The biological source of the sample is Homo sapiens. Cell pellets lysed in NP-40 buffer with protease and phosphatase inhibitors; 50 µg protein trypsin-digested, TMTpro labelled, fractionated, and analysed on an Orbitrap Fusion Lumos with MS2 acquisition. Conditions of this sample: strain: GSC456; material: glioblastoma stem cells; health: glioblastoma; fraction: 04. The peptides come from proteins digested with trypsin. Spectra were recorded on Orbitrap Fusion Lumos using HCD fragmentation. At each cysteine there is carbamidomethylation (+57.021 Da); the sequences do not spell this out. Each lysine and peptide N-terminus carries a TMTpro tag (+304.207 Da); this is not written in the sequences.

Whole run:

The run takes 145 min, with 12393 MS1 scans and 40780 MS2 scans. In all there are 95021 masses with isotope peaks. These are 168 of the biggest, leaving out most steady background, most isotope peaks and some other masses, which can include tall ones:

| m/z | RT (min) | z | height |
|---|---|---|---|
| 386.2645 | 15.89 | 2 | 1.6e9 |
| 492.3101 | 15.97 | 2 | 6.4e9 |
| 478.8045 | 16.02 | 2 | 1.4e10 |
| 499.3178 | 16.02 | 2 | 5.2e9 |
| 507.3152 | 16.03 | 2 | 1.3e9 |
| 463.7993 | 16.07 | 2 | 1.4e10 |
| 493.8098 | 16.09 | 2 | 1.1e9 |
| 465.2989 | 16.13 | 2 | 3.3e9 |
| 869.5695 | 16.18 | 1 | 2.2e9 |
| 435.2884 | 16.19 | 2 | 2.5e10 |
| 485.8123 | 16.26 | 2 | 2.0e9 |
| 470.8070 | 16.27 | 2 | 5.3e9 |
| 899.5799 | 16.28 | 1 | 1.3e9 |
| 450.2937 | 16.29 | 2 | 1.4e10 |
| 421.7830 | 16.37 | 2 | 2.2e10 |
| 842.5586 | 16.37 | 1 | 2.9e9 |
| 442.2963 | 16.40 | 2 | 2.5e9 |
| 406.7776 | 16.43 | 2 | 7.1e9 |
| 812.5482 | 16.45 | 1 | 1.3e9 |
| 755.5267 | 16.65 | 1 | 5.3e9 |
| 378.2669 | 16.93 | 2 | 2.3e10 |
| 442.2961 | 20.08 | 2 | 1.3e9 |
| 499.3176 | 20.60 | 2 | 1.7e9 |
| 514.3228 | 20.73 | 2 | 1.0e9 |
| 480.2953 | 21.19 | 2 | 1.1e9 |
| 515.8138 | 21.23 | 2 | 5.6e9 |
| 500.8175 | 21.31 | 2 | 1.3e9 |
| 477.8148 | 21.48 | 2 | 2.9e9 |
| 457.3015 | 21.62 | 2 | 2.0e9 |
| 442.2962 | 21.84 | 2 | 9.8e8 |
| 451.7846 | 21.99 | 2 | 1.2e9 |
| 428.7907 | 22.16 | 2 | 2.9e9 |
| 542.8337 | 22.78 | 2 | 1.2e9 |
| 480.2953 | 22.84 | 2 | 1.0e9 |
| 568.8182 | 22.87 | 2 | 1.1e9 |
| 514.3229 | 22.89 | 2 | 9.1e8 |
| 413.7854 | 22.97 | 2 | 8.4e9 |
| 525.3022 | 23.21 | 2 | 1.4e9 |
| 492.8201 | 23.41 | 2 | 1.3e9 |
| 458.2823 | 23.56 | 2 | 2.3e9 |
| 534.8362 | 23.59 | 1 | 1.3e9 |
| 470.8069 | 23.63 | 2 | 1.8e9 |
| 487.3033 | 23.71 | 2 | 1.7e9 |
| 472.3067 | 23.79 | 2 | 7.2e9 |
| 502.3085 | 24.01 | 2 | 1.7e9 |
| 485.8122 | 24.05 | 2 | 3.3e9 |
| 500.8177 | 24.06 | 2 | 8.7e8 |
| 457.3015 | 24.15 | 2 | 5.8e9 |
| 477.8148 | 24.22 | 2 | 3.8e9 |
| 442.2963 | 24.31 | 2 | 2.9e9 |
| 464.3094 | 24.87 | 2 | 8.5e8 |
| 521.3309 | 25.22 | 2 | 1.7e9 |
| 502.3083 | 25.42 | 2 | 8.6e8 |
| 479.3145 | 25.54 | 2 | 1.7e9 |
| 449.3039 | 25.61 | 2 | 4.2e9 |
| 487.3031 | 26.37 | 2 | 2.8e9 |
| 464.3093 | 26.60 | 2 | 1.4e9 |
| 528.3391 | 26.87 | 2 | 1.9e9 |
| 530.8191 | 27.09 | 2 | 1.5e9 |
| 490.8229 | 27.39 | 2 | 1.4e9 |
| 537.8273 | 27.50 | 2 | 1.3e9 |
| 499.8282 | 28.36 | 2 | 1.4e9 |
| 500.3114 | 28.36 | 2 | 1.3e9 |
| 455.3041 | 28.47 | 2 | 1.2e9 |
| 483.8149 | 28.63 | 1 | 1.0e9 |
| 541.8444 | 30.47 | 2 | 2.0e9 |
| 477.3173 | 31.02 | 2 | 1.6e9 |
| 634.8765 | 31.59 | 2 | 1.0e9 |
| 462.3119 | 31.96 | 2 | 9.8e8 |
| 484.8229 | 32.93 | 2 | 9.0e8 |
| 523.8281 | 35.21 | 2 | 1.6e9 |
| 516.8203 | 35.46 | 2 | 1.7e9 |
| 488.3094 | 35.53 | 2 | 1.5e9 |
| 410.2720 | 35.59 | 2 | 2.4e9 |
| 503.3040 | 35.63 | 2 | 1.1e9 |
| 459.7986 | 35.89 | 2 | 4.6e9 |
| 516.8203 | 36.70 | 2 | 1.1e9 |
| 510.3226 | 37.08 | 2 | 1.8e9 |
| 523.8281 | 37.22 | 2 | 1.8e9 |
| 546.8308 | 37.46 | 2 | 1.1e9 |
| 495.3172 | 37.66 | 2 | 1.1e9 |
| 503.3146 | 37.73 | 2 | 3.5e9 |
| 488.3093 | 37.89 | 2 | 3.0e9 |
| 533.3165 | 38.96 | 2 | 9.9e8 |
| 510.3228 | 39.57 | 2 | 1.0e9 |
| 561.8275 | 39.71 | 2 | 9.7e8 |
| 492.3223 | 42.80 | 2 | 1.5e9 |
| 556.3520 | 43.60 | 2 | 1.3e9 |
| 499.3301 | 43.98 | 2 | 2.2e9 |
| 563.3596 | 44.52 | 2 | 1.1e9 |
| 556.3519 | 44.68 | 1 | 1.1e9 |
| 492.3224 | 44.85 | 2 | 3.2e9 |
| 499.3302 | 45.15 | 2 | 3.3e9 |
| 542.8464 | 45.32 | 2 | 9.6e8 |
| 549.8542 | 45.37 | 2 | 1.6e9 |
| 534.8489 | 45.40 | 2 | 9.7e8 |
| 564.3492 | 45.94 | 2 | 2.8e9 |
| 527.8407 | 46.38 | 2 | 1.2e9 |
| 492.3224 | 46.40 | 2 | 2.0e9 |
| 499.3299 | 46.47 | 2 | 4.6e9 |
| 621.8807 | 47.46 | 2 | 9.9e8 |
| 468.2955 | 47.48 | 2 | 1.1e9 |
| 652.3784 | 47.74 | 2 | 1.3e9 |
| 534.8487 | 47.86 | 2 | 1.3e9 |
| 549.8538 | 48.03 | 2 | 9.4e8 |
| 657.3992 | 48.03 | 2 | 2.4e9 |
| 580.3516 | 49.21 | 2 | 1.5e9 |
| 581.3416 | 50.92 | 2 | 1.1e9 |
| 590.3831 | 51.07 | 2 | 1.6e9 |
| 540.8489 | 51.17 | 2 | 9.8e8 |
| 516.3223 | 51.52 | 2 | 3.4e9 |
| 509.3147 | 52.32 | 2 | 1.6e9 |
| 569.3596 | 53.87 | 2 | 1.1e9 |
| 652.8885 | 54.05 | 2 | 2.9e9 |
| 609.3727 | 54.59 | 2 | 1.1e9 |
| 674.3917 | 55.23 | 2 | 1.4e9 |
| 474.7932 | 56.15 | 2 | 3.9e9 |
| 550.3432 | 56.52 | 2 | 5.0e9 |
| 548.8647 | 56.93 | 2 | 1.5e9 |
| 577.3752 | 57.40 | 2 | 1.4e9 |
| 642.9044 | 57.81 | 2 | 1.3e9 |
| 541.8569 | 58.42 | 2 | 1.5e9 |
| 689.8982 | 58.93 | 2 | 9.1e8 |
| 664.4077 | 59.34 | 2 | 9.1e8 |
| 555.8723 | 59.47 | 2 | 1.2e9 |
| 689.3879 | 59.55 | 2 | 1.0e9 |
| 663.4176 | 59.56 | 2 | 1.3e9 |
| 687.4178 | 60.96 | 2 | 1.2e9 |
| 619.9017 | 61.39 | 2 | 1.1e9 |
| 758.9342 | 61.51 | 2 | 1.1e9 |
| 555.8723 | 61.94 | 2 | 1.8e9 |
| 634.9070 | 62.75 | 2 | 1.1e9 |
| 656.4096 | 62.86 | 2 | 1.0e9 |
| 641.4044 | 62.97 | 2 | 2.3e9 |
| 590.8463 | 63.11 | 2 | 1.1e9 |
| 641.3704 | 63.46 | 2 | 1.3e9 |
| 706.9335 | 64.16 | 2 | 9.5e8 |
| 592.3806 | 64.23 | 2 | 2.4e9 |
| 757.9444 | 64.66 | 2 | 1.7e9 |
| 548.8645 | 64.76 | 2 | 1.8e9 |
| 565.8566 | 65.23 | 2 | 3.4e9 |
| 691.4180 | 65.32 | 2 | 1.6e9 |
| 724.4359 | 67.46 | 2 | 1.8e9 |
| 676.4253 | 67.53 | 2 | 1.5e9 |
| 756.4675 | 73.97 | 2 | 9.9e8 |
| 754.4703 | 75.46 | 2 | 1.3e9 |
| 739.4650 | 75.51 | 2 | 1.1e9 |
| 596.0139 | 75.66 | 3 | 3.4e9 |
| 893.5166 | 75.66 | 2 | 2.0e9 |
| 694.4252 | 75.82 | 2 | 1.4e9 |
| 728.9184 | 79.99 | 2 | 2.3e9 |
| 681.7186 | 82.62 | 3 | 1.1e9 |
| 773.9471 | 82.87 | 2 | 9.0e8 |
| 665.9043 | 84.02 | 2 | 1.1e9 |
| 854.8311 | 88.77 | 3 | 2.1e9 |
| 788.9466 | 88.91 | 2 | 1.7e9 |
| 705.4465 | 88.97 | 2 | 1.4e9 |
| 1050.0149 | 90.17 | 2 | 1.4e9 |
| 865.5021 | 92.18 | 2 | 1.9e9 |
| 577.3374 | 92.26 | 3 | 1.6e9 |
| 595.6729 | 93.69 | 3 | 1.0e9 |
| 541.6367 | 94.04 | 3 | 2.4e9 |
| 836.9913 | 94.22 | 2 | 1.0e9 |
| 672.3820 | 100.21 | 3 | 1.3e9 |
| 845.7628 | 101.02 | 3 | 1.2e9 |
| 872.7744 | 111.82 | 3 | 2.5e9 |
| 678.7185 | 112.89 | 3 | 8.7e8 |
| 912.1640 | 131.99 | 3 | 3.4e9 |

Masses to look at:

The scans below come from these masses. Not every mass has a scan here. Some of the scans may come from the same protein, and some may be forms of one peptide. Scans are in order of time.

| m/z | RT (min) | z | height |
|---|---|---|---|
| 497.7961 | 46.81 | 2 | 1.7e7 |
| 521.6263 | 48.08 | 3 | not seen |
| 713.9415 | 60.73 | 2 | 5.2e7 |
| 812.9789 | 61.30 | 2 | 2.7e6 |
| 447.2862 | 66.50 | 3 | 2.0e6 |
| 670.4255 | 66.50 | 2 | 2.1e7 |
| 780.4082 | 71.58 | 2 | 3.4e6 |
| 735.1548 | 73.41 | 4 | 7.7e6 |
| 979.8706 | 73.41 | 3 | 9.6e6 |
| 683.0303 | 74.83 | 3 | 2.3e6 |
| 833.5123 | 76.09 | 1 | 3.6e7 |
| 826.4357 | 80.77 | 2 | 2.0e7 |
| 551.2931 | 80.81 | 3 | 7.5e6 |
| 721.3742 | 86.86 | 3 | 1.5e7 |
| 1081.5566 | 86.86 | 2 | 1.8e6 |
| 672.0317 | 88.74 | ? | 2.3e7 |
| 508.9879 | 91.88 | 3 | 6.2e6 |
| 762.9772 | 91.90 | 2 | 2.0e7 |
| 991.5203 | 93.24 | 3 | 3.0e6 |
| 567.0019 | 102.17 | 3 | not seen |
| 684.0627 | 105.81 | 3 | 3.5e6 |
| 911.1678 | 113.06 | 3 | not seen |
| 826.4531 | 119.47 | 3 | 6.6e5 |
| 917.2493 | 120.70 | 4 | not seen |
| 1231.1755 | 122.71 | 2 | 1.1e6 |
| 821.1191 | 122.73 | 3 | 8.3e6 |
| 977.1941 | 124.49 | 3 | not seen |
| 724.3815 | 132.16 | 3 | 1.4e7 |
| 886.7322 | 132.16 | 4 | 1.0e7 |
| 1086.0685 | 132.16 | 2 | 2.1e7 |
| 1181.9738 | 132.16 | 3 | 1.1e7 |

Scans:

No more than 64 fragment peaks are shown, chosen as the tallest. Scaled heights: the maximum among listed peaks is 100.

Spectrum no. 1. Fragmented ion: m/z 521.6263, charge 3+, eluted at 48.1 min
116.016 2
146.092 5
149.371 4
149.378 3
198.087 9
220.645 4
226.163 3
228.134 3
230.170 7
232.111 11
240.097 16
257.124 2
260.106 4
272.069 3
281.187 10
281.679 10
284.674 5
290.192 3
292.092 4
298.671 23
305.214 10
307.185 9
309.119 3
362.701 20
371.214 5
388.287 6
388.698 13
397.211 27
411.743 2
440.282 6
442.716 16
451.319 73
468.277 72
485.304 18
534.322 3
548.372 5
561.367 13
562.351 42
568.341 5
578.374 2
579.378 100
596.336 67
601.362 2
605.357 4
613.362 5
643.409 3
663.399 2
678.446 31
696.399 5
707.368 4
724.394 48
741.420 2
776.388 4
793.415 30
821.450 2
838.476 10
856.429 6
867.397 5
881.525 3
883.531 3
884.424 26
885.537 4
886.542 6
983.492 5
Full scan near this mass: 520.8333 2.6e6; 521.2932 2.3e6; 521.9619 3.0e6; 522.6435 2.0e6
Annotation: 226.163 = y1^2, 228.134 = int VQ, 232.111 = int CV-CO, 257.124 = int QQ, 260.106 = int CV, 281.679 = y2-NH3^2, 290.192 = y2^2, 305.214 = cleaved tag, 440.282 = a1, 451.319 = y1, 468.277 = b1, 561.367 = y2-H2O, 562.351 = y2-NH3, 568.341 = a2, 579.378 = y2, 596.336 = b2, 678.446 = y3, 696.399 = a3, 707.368 = b3-NH3, 724.394 = b3, 821.450 = y4-NH3, 838.476 = y4, 856.429 = a4, 867.397 = b4-NH3, 884.424 = b4, 983.492 = b5
Interpretation: YQQCVQK as its M+1 isotope
Est. probability: 0.99
Other possibilities: none in contention
Source protein: TP53-regulated inhibitor of apoptosis 1 (TRIAP1, O43715)

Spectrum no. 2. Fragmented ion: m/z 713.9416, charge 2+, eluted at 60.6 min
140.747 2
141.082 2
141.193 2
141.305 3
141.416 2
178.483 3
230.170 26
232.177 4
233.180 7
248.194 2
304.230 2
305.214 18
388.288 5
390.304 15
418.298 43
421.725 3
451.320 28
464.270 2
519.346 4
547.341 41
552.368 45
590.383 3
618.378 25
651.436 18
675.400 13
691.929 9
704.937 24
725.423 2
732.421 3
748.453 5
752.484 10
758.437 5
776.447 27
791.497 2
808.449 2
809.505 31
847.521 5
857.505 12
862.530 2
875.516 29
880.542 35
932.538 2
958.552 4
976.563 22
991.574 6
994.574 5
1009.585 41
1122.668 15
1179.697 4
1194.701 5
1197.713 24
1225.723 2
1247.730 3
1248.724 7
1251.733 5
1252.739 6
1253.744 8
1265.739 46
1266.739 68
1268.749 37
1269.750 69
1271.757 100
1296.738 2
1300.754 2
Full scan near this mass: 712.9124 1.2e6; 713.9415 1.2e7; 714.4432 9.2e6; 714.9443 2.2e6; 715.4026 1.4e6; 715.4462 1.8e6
Annotation: 305.214 = cleaved tag, 390.304 = a1, 418.298 = b1, 451.320 = y1, 519.346 = a2, 547.341 = b2, 552.368 = y2, 590.383 = a3, 618.378 = b3, 651.436 = y3, 675.400 = b4, 704.937 = prec-H2O^2, 748.453 = a5, 752.484 = y4, 758.437 = b5-H2O, 776.447 = b5, 791.497 = y5-H2O, 809.505 = y5, 847.521 = a6, 857.505 = b6-H2O, 862.530 = y6-H2O, 875.516 = b6, 880.542 = y6, 958.552 = b7-H2O, 976.563 = b7, 991.574 = y7-H2O, 1009.585 = y7
Interpretation: LEAGTVTK
Est. probability: 0.99
Other possibilities: none in contention
Source protein: Arpin (ARPIN, Q7Z6K5)

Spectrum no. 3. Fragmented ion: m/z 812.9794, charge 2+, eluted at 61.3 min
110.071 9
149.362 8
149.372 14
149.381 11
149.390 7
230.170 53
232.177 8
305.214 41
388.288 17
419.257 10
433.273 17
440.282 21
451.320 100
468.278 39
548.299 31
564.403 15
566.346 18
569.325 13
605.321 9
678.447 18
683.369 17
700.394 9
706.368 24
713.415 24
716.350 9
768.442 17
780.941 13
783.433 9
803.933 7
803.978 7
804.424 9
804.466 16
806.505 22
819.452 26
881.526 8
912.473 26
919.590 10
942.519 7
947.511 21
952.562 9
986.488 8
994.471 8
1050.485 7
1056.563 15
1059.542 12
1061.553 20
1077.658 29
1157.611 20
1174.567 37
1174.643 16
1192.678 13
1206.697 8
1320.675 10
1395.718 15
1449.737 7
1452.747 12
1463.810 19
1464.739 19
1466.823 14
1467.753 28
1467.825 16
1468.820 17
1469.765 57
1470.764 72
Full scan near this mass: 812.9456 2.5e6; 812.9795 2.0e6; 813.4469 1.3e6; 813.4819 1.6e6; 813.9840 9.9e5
Annotation: 305.214 = cleaved tag, 433.273 = b1, 451.320 = y1, 548.299 = b2, 564.403 = y2, 605.321 = b3, 678.447 = y3, 706.368 = b4, 803.978 = prec-H2O^2, 804.466 = prec-NH3^2, 806.505 = y4, 819.452 = b5, 919.590 = y5, 947.511 = b6, 1061.553 = b7, 1077.658 = y7, 1157.611 = b8-NH3, 1174.643 = b8, 1192.678 = y8
Interpretation: QDGTIQNLK
Est. probability: 0.99
Other possibilities: none in contention
Source protein: Isoform 2 of Myomegalin (PDE4DIP, Q5VU43-2) (or a close relative)
Probably mixed in: YTNQTFDK (2+), giving 566.346 = y2, 569.325 = b2, 683.369 = b3, 713.415 = y3, 912.473 = b5, 942.519 = y5, 1056.563 = y6, 1059.542 = b6, 1174.567 = b7

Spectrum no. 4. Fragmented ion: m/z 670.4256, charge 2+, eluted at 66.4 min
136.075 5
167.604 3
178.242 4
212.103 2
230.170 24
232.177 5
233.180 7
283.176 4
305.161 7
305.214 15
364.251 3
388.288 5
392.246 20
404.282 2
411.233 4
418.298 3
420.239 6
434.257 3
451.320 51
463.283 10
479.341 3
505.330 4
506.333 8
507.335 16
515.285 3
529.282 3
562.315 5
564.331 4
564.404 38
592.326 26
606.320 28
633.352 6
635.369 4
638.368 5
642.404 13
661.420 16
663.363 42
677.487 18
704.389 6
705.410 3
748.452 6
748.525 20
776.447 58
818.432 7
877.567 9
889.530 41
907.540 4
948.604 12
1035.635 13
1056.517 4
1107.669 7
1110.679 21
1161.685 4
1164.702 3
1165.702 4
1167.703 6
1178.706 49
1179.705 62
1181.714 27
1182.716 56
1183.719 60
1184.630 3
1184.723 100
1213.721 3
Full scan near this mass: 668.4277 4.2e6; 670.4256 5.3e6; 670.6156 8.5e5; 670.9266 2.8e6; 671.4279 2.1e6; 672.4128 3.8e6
Annotation: 305.214 = cleaved tag, 364.251 = a1, 392.246 = b1, 451.320 = y1, 463.283 = b2, 564.331 = a3, 564.404 = y2, 592.326 = b3, 635.369 = a4, 661.420 = prec-H2O^2, 663.363 = b4, 677.487 = y3, 748.452 = a5, 748.525 = y4, 776.447 = b5, 877.567 = y5, 889.530 = b6, 948.604 = y6
Interpretation: SAEALLK
Est. probability: 0.85
Other possibilities: SAEAILK [0.15]
Source protein: Spectrin alpha chain, non-erythrocytic 1 (SPTAN1, Q13813) (or a close relative)

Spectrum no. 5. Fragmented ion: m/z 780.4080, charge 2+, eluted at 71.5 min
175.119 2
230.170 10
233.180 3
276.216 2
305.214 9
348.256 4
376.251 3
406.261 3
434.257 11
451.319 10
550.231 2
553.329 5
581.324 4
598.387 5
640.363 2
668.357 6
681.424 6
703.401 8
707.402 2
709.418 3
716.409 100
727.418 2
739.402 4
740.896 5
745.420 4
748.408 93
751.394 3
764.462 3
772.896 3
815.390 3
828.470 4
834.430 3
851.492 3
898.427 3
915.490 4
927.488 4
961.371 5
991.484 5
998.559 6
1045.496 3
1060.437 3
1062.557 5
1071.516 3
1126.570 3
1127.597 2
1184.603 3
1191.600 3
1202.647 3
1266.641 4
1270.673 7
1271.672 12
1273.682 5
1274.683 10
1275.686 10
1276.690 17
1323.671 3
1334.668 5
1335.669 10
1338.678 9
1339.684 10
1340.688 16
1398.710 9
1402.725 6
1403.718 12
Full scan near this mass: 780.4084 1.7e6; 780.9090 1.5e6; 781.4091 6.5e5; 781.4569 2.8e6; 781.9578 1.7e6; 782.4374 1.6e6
Annotation: 305.214 = cleaved tag, 406.261 = a1, 434.257 = b1, 451.319 = y1, 553.329 = a2, 581.324 = b2, 598.387 = y2, 640.363 = a3, 668.357 = b3, 681.424 = y3-CH4SO, 745.420 = y3, 748.408 = prec-CH4SO^2, 751.394 = b4-CH4SO, 815.390 = b4, 898.427 = b5-CH4SO, 915.490 = y5-CH4SO, 1045.496 = b6-CH4SO, 1062.557 = y6-CH4SO
Interpretation: EFSM(ox)M(ox)FK
Est. probability: 0.90
Other possibilities: none in contention
Source protein: Spectrin alpha chain, non-erythrocytic 1 (SPTAN1, Q13813)

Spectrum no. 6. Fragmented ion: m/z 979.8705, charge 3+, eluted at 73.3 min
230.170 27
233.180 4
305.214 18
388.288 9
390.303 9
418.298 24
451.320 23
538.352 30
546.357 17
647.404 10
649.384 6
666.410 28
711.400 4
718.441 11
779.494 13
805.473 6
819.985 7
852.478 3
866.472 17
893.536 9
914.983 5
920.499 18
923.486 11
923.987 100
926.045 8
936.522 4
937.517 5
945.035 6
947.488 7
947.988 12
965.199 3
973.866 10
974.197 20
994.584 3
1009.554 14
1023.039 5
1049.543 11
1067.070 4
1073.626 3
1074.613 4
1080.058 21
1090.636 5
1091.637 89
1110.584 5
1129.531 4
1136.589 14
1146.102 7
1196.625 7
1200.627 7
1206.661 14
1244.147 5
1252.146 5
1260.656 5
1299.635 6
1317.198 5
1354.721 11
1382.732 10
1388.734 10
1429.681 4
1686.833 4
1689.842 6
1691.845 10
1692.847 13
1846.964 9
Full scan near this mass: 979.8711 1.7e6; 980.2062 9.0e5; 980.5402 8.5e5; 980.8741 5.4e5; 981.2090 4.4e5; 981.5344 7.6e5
Annotation: 305.214 = cleaved tag, 390.303 = a1, 418.298 = b1, 451.320 = y1, 538.352 = y2, 546.357 = b2, 647.404 = b3, 649.384 = y3-NH3, 666.410 = y3, 711.400 = int YKD, 718.441 = b4, 779.494 = y4, 805.473 = b5, 819.985 = y9^2, 866.472 = b10^2, 893.536 = y5, 914.983 = b11-H2O^2, 920.499 = b6, 923.987 = b11^2, 936.522 = y11-NH3^2, 945.035 = y11^2, 973.866 = prec-H2O^3, 974.197 = prec-NH3^3, 994.584 = y6, 1009.554 = y12^2, 1023.039 = b13^2, 1049.543 = b7, 1067.070 = y13^2, 1073.626 = y7-H2O, 1074.613 = y7-NH3, 1080.058 = b14^2, 1091.637 = y7, 1110.584 = y14^2, 1146.102 = y15^2, 1196.625 = y16^2, 1200.627 = b16^2, 1206.661 = y8, 1244.147 = b17^2, 1252.146 = y17-NH3^2, 1260.656 = y17^2, 1299.635 = b9, 1846.964 = b11
Interpretation: LQTASDESYKDPTNIQSK
Est. probability: 0.99
Other possibilities: none in contention
Source protein: Spectrin alpha chain, non-erythrocytic 1 (SPTAN1, Q13813)

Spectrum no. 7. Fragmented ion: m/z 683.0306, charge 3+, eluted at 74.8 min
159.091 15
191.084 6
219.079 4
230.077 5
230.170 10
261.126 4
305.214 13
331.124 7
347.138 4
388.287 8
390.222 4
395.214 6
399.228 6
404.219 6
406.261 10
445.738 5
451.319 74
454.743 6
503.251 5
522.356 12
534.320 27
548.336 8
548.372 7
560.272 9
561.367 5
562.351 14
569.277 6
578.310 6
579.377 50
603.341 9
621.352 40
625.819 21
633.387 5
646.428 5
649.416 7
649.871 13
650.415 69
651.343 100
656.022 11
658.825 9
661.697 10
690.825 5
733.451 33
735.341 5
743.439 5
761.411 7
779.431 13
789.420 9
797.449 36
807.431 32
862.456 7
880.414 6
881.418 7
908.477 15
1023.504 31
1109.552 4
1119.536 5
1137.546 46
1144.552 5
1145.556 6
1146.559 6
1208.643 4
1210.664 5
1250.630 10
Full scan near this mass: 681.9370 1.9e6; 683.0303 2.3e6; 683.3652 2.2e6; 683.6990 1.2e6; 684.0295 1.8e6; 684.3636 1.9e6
Annotation: 159.091 = immonium W, 191.084 = int M(ox)A-CO, 219.079 = int M(ox)A, 230.077 = int DN, 261.126 = int IM(ox), 305.214 = cleaved tag, 331.124 = int TDN, 347.138 = int M(ox)AQ, 399.228 = y4^2, 406.261 = b1, 451.319 = y1, 534.320 = b3, 561.367 = y2-H2O, 562.351 = y2-NH3, 579.377 = y2, 603.341 = b4-H2O, 621.352 = b4, 633.387 = y3-NH3, 650.415 = y3, 661.697 = prec-CH4SO^3, 733.451 = y4-CH4SO, 779.431 = a5, 789.420 = b5-H2O, 797.449 = y4, 807.431 = b5, 908.477 = b6, 1023.504 = b7, 1109.552 = a8, 1119.536 = b8-H2O, 1137.546 = b8, 1250.630 = b9
Interpretation: TGASWTDNIM(ox)AQK
Est. probability: 0.99
Other possibilities: none in contention
Source protein: Arpin (ARPIN, Q7Z6K5)

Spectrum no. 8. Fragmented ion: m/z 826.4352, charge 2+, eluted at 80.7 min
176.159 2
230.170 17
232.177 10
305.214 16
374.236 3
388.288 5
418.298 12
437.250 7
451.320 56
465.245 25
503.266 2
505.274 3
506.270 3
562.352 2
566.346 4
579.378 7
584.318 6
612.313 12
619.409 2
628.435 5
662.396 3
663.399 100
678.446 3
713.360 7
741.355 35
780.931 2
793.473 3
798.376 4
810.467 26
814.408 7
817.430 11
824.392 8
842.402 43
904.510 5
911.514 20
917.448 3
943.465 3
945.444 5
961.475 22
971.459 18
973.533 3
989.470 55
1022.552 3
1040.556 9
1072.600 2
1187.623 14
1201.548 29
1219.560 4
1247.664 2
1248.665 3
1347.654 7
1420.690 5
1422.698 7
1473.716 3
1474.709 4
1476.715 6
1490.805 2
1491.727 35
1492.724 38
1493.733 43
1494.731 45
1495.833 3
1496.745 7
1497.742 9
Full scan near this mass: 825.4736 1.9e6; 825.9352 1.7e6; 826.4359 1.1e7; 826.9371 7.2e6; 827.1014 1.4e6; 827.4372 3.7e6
Annotation: 305.214 = cleaved tag, 437.250 = a1, 451.320 = y1, 465.245 = b1, 566.346 = y2, 584.318 = a2, 612.313 = b2, 663.399 = y3, 713.360 = a3, 741.355 = b3, 810.467 = y4, 814.408 = a4, 817.430 = prec-H2O^2, 824.392 = b4-H2O, 842.402 = b4, 911.514 = y5, 961.475 = a5, 971.459 = b5-H2O, 989.470 = b5, 1022.552 = y6-H2O, 1040.556 = y6, 1187.623 = y7, 1201.548 = b7
Interpretation: CFETFPDK
Est. probability: 0.99
Other possibilities: none in contention
Source protein: Glycogen phosphorylase, brain form (PYGB, P11216)

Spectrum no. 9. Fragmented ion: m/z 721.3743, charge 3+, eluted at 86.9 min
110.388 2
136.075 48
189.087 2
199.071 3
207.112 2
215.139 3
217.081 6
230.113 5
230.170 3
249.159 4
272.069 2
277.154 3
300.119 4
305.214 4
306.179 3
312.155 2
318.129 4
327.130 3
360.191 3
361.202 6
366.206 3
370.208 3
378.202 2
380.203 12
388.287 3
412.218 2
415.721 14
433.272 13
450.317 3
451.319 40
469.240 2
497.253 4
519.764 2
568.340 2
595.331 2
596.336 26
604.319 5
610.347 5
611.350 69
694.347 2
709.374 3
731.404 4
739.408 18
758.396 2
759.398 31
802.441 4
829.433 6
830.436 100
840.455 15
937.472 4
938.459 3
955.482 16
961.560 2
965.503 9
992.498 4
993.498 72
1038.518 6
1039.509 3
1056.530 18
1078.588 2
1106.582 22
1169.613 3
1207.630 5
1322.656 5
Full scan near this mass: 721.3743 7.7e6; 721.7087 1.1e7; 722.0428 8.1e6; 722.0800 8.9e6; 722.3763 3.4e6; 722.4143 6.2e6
Annotation: 136.075 = immonium Y, 189.087 = int TD-CO, 199.071 = int TD-H2O, 215.139 = int LT, 217.081 = int TD, 230.113 = int TQ, 249.159 = int YL-CO, 277.154 = int YL, 300.119 = int TDT-H2O, 305.214 = cleaved tag, 306.179 = y2^2, 318.129 = int TDT, 360.191 = int YLT-H2O, 370.208 = y3^2, 378.202 = int YLT, 412.218 = y4-NH3^2, 433.272 = b1, 451.319 = y1, 469.240 = y5-H2O^2, 519.764 = y6-H2O^2, 568.340 = a2, 596.336 = b2, 611.350 = y2, 731.404 = a3, 739.408 = y3, 759.398 = b3, 802.441 = a4, 830.436 = b4, 840.455 = y4, 937.472 = y5-H2O, 938.459 = y5-NH3, 955.482 = y5, 965.503 = a5, 993.498 = b5, 1038.518 = y6-H2O, 1039.509 = y6-NH3, 1056.530 = y6, 1078.588 = a6, 1106.582 = b6, 1169.613 = y7, 1207.630 = b7, 1322.656 = b8
Interpretation: QYYAYLTDTQCK
Est. probability: 0.99
Other possibilities: none in contention
Source protein: Phosphatidylserine synthase 1 (PTDSS1, P48651)

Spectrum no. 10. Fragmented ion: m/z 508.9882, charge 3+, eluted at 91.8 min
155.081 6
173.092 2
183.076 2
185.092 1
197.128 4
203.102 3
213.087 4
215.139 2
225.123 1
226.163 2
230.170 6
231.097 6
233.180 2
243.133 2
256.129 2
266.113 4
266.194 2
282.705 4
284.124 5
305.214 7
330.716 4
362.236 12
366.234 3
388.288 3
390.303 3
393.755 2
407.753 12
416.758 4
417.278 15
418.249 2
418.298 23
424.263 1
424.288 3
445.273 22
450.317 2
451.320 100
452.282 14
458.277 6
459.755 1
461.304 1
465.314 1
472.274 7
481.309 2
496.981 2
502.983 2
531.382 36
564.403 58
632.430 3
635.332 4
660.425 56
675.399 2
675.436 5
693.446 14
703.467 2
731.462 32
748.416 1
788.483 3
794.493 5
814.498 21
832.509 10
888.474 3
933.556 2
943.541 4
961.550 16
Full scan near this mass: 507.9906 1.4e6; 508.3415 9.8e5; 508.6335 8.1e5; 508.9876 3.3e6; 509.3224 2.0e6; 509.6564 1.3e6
Annotation: 155.081 = int AT-H2O, 173.092 = int AT, 203.102 = int TE-CO, 213.087 = int TE-H2O, 215.139 = int LE-CO, 225.123 = int LE-H2O, 226.163 = y1^2, 231.097 = int TE, 243.133 = int LE, 282.705 = y2^2, 305.214 = cleaved tag, 390.303 = a1, 418.298 = b1, 424.263 = y5-H2O^2, 451.320 = y1, 502.983 = prec-H2O^3, 531.382 = b2, 564.403 = y2, 632.430 = a3, 660.425 = b3, 675.436 = y3-H2O, 693.446 = y3, 703.467 = a4, 731.462 = b4, 794.493 = y4, 814.498 = b5-H2O, 832.509 = b5, 933.556 = a6, 943.541 = b6-H2O, 961.550 = b6
Interpretation: LLEATELK
Est. probability: 0.99
Other possibilities: none in contention
Source protein: Spectrin alpha chain, non-erythrocytic 1 (SPTAN1, Q13813)

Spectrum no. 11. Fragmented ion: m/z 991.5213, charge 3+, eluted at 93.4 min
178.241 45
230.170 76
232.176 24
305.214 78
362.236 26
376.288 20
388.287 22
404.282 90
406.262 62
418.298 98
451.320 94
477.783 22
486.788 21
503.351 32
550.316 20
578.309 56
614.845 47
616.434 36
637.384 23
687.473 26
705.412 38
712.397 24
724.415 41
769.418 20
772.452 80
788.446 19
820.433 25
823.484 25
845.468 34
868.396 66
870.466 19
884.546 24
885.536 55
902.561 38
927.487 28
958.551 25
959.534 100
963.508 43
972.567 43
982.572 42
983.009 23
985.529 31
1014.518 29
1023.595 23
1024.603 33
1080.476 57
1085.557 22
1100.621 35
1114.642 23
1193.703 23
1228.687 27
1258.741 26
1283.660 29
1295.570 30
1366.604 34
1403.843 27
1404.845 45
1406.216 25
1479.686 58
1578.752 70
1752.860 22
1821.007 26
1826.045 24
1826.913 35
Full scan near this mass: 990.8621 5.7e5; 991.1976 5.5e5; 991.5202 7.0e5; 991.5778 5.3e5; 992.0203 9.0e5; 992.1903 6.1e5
Annotation: 305.214 = cleaved tag, 418.298 = b1, 451.320 = y1, 712.397 = y3, 769.418 = y4, 772.452 = b5, 870.466 = y5, 885.536 = b6, 927.487 = y6, 972.567 = b7, 1014.518 = y7, 1085.557 = y8, 1100.621 = b8, 1228.687 = b9
Interpretation: IPAADLSQQISTAGTEASGTGNM(ox)K
Est. probability: 0.99
Other possibilities: none in contention
Source protein: Glycogen phosphorylase, brain form (PYGB, P11216)

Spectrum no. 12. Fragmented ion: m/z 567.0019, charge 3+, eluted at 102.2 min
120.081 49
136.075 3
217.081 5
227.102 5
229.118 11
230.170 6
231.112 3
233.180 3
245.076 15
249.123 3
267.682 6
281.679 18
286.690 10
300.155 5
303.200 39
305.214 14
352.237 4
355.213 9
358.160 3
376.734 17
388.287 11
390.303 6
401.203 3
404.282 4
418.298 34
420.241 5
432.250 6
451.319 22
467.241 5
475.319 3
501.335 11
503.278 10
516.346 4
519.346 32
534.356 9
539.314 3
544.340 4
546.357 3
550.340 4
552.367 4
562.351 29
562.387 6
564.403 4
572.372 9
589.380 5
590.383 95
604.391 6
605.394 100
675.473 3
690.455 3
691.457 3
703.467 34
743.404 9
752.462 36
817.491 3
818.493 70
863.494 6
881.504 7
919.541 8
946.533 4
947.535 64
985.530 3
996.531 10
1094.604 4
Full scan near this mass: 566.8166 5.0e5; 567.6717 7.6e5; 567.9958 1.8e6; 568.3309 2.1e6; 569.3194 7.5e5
Annotation: 120.081 = immonium F, 217.081 = int DE-CO, 229.118 = int LD, 245.076 = int DE, 267.682 = y2^2, 300.155 = int ALD, 303.200 = y3^2, 305.214 = cleaved tag, 358.160 = int LDE, 376.734 = y4^2, 390.303 = a1, 401.203 = int TALD, 418.298 = b1, 432.250 = y5-H2O^2, 451.319 = y1, 501.335 = b2-H2O, 516.346 = y2-H2O, 519.346 = b2, 534.356 = y2, 562.387 = a3, 572.372 = b3-H2O, 590.383 = b3, 605.394 = y3, 675.473 = a4, 703.467 = b4, 752.462 = y4, 818.493 = b5, 863.494 = y5-H2O, 881.504 = y5, 919.541 = a6, 947.535 = b6, 996.531 = y6, 1094.604 = b7
Interpretation: ITALDEFAT(-h2o)K
Est. probability: 0.90
Other possibilities: none in contention
Source protein: Spectrin alpha chain, non-erythrocytic 1 (SPTAN1, Q13813)

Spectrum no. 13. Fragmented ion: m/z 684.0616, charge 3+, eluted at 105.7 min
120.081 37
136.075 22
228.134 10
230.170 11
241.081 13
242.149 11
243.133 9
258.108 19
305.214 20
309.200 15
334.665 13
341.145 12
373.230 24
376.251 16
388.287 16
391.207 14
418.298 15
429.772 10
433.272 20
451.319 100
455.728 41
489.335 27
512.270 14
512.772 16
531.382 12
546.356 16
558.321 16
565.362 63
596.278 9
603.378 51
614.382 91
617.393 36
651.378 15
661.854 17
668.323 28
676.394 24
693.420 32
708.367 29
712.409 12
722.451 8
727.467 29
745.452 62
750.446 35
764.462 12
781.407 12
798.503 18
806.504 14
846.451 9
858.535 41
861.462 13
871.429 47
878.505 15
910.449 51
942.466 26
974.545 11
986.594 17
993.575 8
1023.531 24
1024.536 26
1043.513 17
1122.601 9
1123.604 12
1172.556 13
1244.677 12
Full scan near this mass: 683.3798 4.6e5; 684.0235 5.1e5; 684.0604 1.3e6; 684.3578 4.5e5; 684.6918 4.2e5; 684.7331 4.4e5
Annotation: 305.214 = cleaved tag, 376.251 = b1, 451.319 = y1, 489.335 = b2, 565.362 = y2, 617.393 = b3, 676.394 = y3-NH3, 693.420 = y3, 745.452 = b4, 806.504 = y4, 858.535 = b5, 986.594 = b6, 1244.677 = b8
Interpretation: ALQQLQEELQNK
Est. probability: 0.99
Other possibilities: none in contention
Source protein: Isoform 2 of Myomegalin (PDE4DIP, Q5VU43-2) (or a close relative)
Probably mixed in: SEM(ox)LEIVQAIYK (3+), giving 614.382 = y2, 668.323 = b3, 727.467 = y3, 781.407 = b4, 798.503 = y4, 910.449 = b5, 1023.531 = b6, 1122.601 = b7

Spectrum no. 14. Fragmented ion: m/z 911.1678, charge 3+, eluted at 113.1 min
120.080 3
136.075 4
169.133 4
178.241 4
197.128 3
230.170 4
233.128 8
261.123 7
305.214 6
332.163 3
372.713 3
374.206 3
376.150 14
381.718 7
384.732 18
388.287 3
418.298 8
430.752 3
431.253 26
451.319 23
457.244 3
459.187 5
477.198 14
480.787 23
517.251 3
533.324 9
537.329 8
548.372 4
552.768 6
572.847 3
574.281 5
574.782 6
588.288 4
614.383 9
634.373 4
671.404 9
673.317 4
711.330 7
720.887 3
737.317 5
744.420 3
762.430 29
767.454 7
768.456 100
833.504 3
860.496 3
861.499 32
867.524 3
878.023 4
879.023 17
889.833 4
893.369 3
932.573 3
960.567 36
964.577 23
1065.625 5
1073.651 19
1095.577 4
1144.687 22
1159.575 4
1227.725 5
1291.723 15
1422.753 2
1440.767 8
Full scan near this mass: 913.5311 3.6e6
Annotation: 136.075 = immonium Y, 169.133 = int PV-CO, 197.128 = int PV, 233.128 = int PY-CO, 261.123 = int PY, 305.214 = cleaved tag, 332.163 = int LAM(ox), 376.150 = int PYD, 384.732 = y4^2, 418.298 = b1, 451.319 = y1, 477.198 = int PYDT, 533.324 = b2, 614.383 = y2, 634.373 = b3, 671.404 = y3, 673.317 = int PYDTPV, 720.887 = y10^2, 744.420 = b4-H2O, 762.430 = b4, 768.456 = y4, 833.504 = a5, 861.499 = b5, 867.524 = y5, 889.833 = prec-CH4SO^3, 932.573 = a6, 960.567 = b6, 964.577 = y6, 1065.625 = y7, 1073.651 = b7, 1144.687 = b8, 1227.725 = b9-CH4SO, 1291.723 = b9, 1422.753 = y10-H2O, 1440.767 = y10
Interpretation: LDTQVVLAM(ox)PYDTPVPGYK
Est. probability: 0.99
Other possibilities: none in contention
Source protein: Glycogen phosphorylase, brain form (PYGB, P11216)

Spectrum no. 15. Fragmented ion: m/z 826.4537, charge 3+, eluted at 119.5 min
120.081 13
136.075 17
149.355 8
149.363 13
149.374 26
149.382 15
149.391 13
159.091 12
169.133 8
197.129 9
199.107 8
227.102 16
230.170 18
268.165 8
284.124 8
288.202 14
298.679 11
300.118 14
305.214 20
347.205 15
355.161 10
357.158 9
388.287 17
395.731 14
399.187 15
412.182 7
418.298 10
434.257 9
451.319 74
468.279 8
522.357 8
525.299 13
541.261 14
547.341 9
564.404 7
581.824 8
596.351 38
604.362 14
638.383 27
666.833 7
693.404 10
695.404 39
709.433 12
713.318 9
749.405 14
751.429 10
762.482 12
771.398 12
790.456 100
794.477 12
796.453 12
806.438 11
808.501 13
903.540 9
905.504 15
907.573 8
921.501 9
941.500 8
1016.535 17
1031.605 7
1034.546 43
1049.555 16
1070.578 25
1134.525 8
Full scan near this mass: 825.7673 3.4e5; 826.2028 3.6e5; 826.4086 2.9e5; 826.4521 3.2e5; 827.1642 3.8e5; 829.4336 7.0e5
Annotation: 159.091 = immonium W, 298.679 = y5^2, 300.118 = int PSD, 305.214 = cleaved tag, 347.205 = y6^2, 395.731 = y7^2, 434.257 = b1, 541.261 = int PSDLQ, 547.341 = b2, 596.351 = y5, 693.404 = y6, 790.456 = y7, 806.438 = b4, 903.540 = y8, 905.504 = b5, 1016.535 = b6-H2O, 1031.605 = y9, 1034.546 = b6
Interpretation: EIW(ox)GVEPSDLQIPPPNIPR
Est. probability: 0.75
Other possibilities: none in contention
Source protein: Glycogen phosphorylase, brain form (PYGB, P11216), if the peptide is right

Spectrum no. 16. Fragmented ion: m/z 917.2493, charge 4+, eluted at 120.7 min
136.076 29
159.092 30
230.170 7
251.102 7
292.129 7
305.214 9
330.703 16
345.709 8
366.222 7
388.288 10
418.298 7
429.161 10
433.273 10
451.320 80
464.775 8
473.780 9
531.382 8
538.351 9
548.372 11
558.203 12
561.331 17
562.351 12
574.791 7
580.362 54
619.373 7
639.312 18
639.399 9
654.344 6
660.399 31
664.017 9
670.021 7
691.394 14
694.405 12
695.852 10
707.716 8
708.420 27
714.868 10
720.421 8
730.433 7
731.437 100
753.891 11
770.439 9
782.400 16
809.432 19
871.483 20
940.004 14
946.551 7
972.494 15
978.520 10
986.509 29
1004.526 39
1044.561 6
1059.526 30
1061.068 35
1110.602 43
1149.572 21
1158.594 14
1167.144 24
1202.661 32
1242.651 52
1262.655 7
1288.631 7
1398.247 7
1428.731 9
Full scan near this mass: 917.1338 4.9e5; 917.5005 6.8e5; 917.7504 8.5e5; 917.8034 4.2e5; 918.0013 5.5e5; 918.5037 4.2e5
Annotation: 136.076 = immonium Y, 292.129 = int YQ, 305.214 = cleaved tag, 345.709 = y3-H2O^2, 429.161 = int PTDD, 433.273 = b1, 451.320 = y1, 558.203 = int PTDDE, 561.331 = b2, 562.351 = y2-H2O, 580.362 = y2, 619.373 = int GKE, 660.399 = b3, 691.394 = y3-NH3, 708.420 = y3, 720.421 = int ETGK, 731.437 = b4, 871.483 = y4, 940.004 = b12^2, 986.509 = y5, 1004.526 = b13^2, 1044.561 = b7, 1061.068 = b14^2, 1110.602 = b15^2, 1149.572 = y6, 1167.144 = b16^2, 1202.661 = b17^2, 1262.655 = y7, 1288.631 = b9, 1398.247 = b20^2
Interpretation: QQVAPTDDETGKELVLALYDYQEK
Est. probability: 0.99
Other possibilities: none in contention
Source protein: Spectrin alpha chain, non-erythrocytic 1 (SPTAN1, Q13813)

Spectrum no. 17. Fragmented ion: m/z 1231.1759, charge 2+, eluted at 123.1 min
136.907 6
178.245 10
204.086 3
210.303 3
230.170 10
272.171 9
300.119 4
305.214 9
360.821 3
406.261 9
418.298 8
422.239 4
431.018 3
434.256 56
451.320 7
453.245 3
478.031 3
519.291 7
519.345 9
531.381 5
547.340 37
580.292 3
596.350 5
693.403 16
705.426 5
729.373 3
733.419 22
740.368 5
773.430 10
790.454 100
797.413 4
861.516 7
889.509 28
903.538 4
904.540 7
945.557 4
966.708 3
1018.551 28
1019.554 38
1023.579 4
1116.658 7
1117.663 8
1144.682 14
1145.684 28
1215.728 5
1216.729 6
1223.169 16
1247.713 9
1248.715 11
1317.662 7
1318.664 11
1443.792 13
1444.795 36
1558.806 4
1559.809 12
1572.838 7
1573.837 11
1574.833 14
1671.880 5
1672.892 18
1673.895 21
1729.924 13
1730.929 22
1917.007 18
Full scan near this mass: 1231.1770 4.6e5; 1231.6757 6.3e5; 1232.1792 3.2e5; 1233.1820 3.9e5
Annotation: 272.171 = y2, 300.119 = int PSD, 305.214 = cleaved tag, 406.261 = a1, 422.239 = int PPNI, 434.256 = b1, 519.291 = int PPPNI, 519.345 = a2, 547.340 = b2, 596.350 = y5, 693.403 = y6, 705.426 = a3, 733.419 = b3, 773.430 = y7-NH3, 861.516 = a5, 889.509 = b5, 903.538 = y8, 1018.551 = b6, 1144.682 = y10, 1317.662 = b9, 1318.664 = b9 M+1, 1443.792 = y13, 1558.806 = b11, 1572.838 = y14, 1573.837 = y14 M+1, 1574.833 = y14 M+2, 1671.880 = b12
Interpretation: EIWGVEPSDLQIPPPNIPR
Est. probability: 0.99
Other possibilities: none in contention
Source protein: Glycogen phosphorylase, brain form (PYGB, P11216)

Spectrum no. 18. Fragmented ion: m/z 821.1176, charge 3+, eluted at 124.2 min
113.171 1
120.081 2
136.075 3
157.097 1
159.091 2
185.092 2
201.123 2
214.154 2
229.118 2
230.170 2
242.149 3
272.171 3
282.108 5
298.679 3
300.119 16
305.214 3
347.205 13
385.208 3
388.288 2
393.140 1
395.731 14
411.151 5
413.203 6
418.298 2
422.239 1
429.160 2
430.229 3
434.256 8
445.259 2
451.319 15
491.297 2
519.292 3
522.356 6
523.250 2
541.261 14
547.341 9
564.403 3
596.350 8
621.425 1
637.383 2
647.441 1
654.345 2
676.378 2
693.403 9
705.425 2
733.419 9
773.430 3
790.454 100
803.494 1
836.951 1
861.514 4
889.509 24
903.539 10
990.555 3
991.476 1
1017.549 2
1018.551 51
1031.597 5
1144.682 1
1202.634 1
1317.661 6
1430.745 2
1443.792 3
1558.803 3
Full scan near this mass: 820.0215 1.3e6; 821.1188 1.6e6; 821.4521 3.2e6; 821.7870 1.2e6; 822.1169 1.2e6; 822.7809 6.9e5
Same neutral mass as scan 17, at another charge. Recurring here: that scan's b9, b11, y2, y5, y6, y8, y10 and y13.
Annotation: 157.097 = int GV, 159.091 = immonium W, 185.092 = int PS, 201.123 = int VE-CO, 214.154 = int LQ-CO, 229.118 = int VE, 242.149 = int LQ, 272.171 = y2, 282.108 = int PSD-H2O, 298.679 = y5^2, 300.119 = int PSD, 305.214 = cleaved tag, 347.205 = y6^2, 395.731 = y7^2, 413.203 = int VEPS, 422.239 = int PPNI, 429.160 = int EPSD, 434.256 = b1, 519.292 = int PPPNI, 541.261 = int PSDLQ, 547.341 = b2, 596.350 = y5, 654.345 = int PSDLQI, 676.378 = y6-NH3, 693.403 = y6, 705.425 = a3, 733.419 = b3, 773.430 = y7-NH3, 861.514 = a5, 889.509 = b5, 903.539 = y8, 990.555 = a6, 1018.551 = b6, 1031.597 = y9, 1144.682 = y10, 1202.634 = b8, 1317.661 = b9, 1430.745 = b10, 1443.792 = y13, 1558.803 = b11
Interpretation: EIWGVEPSDLQIPPPNIPR
Est. probability: 0.99
Other possibilities: none in contention
Source protein: Glycogen phosphorylase, brain form (PYGB, P11216)

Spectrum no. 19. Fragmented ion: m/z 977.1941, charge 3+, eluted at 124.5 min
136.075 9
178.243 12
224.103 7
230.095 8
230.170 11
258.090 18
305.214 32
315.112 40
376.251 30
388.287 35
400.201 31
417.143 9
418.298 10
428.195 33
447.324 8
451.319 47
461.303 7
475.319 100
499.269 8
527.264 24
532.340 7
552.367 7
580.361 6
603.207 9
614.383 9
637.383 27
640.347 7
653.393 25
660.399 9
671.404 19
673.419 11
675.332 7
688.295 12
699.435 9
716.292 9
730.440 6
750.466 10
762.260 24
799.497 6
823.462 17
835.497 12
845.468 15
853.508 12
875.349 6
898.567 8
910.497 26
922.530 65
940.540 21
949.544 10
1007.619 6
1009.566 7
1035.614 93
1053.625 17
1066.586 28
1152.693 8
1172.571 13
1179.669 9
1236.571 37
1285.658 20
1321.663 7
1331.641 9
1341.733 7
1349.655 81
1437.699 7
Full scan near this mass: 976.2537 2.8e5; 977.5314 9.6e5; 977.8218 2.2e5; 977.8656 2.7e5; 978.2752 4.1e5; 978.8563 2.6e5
Annotation: none
Interpretation: no confident match

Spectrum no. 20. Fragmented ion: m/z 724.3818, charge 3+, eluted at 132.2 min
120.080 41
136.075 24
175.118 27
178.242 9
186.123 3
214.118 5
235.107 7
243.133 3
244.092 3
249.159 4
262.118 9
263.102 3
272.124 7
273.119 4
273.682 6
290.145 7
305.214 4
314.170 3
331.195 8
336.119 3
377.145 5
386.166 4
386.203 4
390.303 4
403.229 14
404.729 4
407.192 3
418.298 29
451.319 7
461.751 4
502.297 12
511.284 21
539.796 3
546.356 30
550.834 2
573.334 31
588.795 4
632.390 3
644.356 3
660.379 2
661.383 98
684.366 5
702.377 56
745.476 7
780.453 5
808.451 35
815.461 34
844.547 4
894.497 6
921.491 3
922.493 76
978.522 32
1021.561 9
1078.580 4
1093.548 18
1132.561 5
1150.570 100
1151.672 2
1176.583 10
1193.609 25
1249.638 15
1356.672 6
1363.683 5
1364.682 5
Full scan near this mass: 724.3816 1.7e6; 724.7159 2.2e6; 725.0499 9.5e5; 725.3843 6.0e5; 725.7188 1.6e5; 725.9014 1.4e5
Annotation: 120.080 = immonium F, 136.075 = immonium Y, 175.118 = y1, 186.123 = int NV-CO, 214.118 = int NV, 235.107 = int DF-CO, 243.133 = int IE, 244.092 = int QD, 262.118 = int FN, 263.102 = int DF, 272.124 = int VGD, 273.119 = y2-NH3, 290.145 = y2, 305.214 = cleaved tag, 314.170 = int IEA, 336.119 = int GDY, 377.145 = int DFN, 386.166 = int NVGD, 386.203 = y3-NH3, 390.303 = a1, 403.229 = y3, 418.298 = b1, 502.297 = y4, 546.356 = b2, 573.334 = y5, 644.356 = b3-NH3, 661.383 = b3, 684.366 = y6-H2O, 702.377 = y6, 780.453 = a4, 808.451 = b4, 815.461 = y7, 894.497 = a5, 922.493 = b5, 978.522 = y8, 1021.561 = b6, 1078.580 = b7, 1093.548 = y9, 1132.561 = y10-H2O, 1150.570 = y10, 1176.583 = b8-NH3, 1193.609 = b8, 1249.638 = y11, 1356.672 = b9, 1363.683 = y12, 1364.682 = y12 M+1
Interpretation: LQDFNVGDYIEAVLDR
Est. probability: 0.99
Other possibilities: none in contention
Source protein: Glycogen phosphorylase, brain form (PYGB, P11216)

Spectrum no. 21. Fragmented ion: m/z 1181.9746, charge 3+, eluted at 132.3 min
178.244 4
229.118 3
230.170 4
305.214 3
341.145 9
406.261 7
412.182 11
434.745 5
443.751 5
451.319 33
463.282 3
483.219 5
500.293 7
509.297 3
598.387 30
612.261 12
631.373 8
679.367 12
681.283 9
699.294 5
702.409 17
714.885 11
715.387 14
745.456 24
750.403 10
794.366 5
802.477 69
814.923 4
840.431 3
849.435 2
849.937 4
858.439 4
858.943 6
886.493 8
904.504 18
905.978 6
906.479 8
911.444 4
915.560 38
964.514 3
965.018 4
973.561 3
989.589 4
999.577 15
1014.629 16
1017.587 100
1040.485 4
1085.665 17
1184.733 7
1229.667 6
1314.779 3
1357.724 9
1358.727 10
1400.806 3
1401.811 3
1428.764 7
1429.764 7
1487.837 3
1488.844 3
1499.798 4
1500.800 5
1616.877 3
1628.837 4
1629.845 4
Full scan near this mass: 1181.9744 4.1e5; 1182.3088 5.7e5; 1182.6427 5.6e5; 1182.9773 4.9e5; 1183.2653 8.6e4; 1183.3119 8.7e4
Annotation: 229.118 = int VE, 305.214 = cleaved tag, 341.145 = int PDGA, 406.261 = b1, 412.182 = int PDGAA, 451.319 = y1, 463.282 = b2, 483.219 = int PDGAAA, 598.387 = y2, 631.373 = b4, 702.409 = b5, 745.456 = y3, 802.477 = y4, 886.493 = b7-H2O, 904.504 = b7, 915.560 = y5, 989.589 = a8, 999.577 = b8-H2O, 1014.629 = y6, 1017.587 = b8, 1085.665 = y7, 1184.733 = y8, 1229.667 = b10, 1357.724 = b12, 1358.727 = b12 M+1, 1400.806 = y10, 1401.811 = y10 M+1, 1428.764 = b13, 1429.764 = b13 M+1, 1487.837 = y11, 1488.844 = y11 M+1, 1499.798 = b14, 1500.800 = b14 M+1, 1616.877 = y12, 1628.837 = b15, 1629.845 = b15 M+1
Interpretation: TGPAATTLPDGAAAESLVESSEVAVIGFFK
Est. probability: 0.99
Other possibilities: none in contention
Source protein: Protein disulfide-isomerase (P4HB, P07237)

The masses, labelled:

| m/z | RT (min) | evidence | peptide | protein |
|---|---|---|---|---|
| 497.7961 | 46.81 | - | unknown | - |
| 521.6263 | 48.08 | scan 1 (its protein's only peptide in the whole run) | YQQCVQK as its M+1 isotope | TRIAP1 (rests on one peptide) |
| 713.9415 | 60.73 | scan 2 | LEAGTVTK | ARPIN |
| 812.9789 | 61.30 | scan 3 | QDGTIQNLK | PDE4DIP (or a close relative) |
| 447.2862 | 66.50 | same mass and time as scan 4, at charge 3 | SAEALLK | SPTAN1 (or a close relative) |
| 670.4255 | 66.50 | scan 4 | SAEALLK | SPTAN1 (or a close relative) |
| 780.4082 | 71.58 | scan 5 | EFSM(ox)M(ox)FK | SPTAN1 |
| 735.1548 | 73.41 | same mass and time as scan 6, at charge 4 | LQTASDESYKDPTNIQSK | SPTAN1 |
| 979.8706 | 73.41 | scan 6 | LQTASDESYKDPTNIQSK | SPTAN1 |
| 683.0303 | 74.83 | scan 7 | TGASWTDNIM(ox)AQK | ARPIN |
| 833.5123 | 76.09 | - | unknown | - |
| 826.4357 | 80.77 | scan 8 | CFETFPDK | PYGB |
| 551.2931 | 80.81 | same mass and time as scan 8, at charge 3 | CFETFPDK | PYGB |
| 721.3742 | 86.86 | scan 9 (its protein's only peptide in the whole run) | QYYAYLTDTQCK | PTDSS1 (rests on one peptide) |
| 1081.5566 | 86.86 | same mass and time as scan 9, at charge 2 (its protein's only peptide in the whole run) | QYYAYLTDTQCK | PTDSS1 (rests on one peptide) |
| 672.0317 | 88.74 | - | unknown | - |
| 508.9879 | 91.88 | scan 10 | LLEATELK | SPTAN1 |
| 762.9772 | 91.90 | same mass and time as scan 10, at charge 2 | LLEATELK | SPTAN1 |
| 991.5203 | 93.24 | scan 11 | IPAADLSQQISTAGTEASGTGNM(ox)K | PYGB |
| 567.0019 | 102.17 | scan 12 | ITALDEFAT(-h2o)K | SPTAN1 |
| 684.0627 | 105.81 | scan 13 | ALQQLQEELQNK | PDE4DIP (or a close relative) |
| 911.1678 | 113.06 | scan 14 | LDTQVVLAM(ox)PYDTPVPGYK | PYGB |
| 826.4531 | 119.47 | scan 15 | EIW(ox)GVEPSDLQIPPPNIPR (uncertain) | PYGB, if the peptide is right |
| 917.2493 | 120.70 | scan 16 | QQVAPTDDETGKELVLALYDYQEK | SPTAN1 |
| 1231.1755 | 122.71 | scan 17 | EIWGVEPSDLQIPPPNIPR | PYGB |
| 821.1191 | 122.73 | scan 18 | EIWGVEPSDLQIPPPNIPR | PYGB |
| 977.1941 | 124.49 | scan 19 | unknown | - |
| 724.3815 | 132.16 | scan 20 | LQDFNVGDYIEAVLDR | PYGB |
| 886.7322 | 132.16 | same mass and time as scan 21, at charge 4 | TGPAATTLPDGAAAESLVESSEVAVIGFFK | P4HB |
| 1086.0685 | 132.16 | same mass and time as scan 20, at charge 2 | LQDFNVGDYIEAVLDR | PYGB |
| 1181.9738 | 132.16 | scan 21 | TGPAATTLPDGAAAESLVESSEVAVIGFFK | P4HB |

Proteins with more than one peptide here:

- Scans 2 and 7: 2 peptides of Arpin (ARPIN, Q7Z6K5). These scans cover residues 175-182 and 191-203 of its 226 residues.
- Scans 3 and 13: 2 peptides of Isoform 2 of Myomegalin (PDE4DIP, Q5VU43-2). These scans cover residues 442-450 and 566-577 of its 1132 residues. Each could also come from a close relative.
- Scans 4, 5, 6, 10, 12 and 16: 6 peptides of Spectrin alpha chain, non-erythrocytic 1 (SPTAN1, Q13813). These scans cover residues 523-532, 663-670, 924-930, 958-981, 1571-1588 and 2327-2333 of its 2472 residues. 1 of the peptides could also come from a close relative.
- Scans 8, 11, 14, 17, 18 and 20: 5 peptides of Glycogen phosphorylase, brain form (PYGB, P11216). These scans cover residues 217-235, 255-270, 326-333, 658-681 and 824-842 of its 843 residues. Scan 15 may belong here too.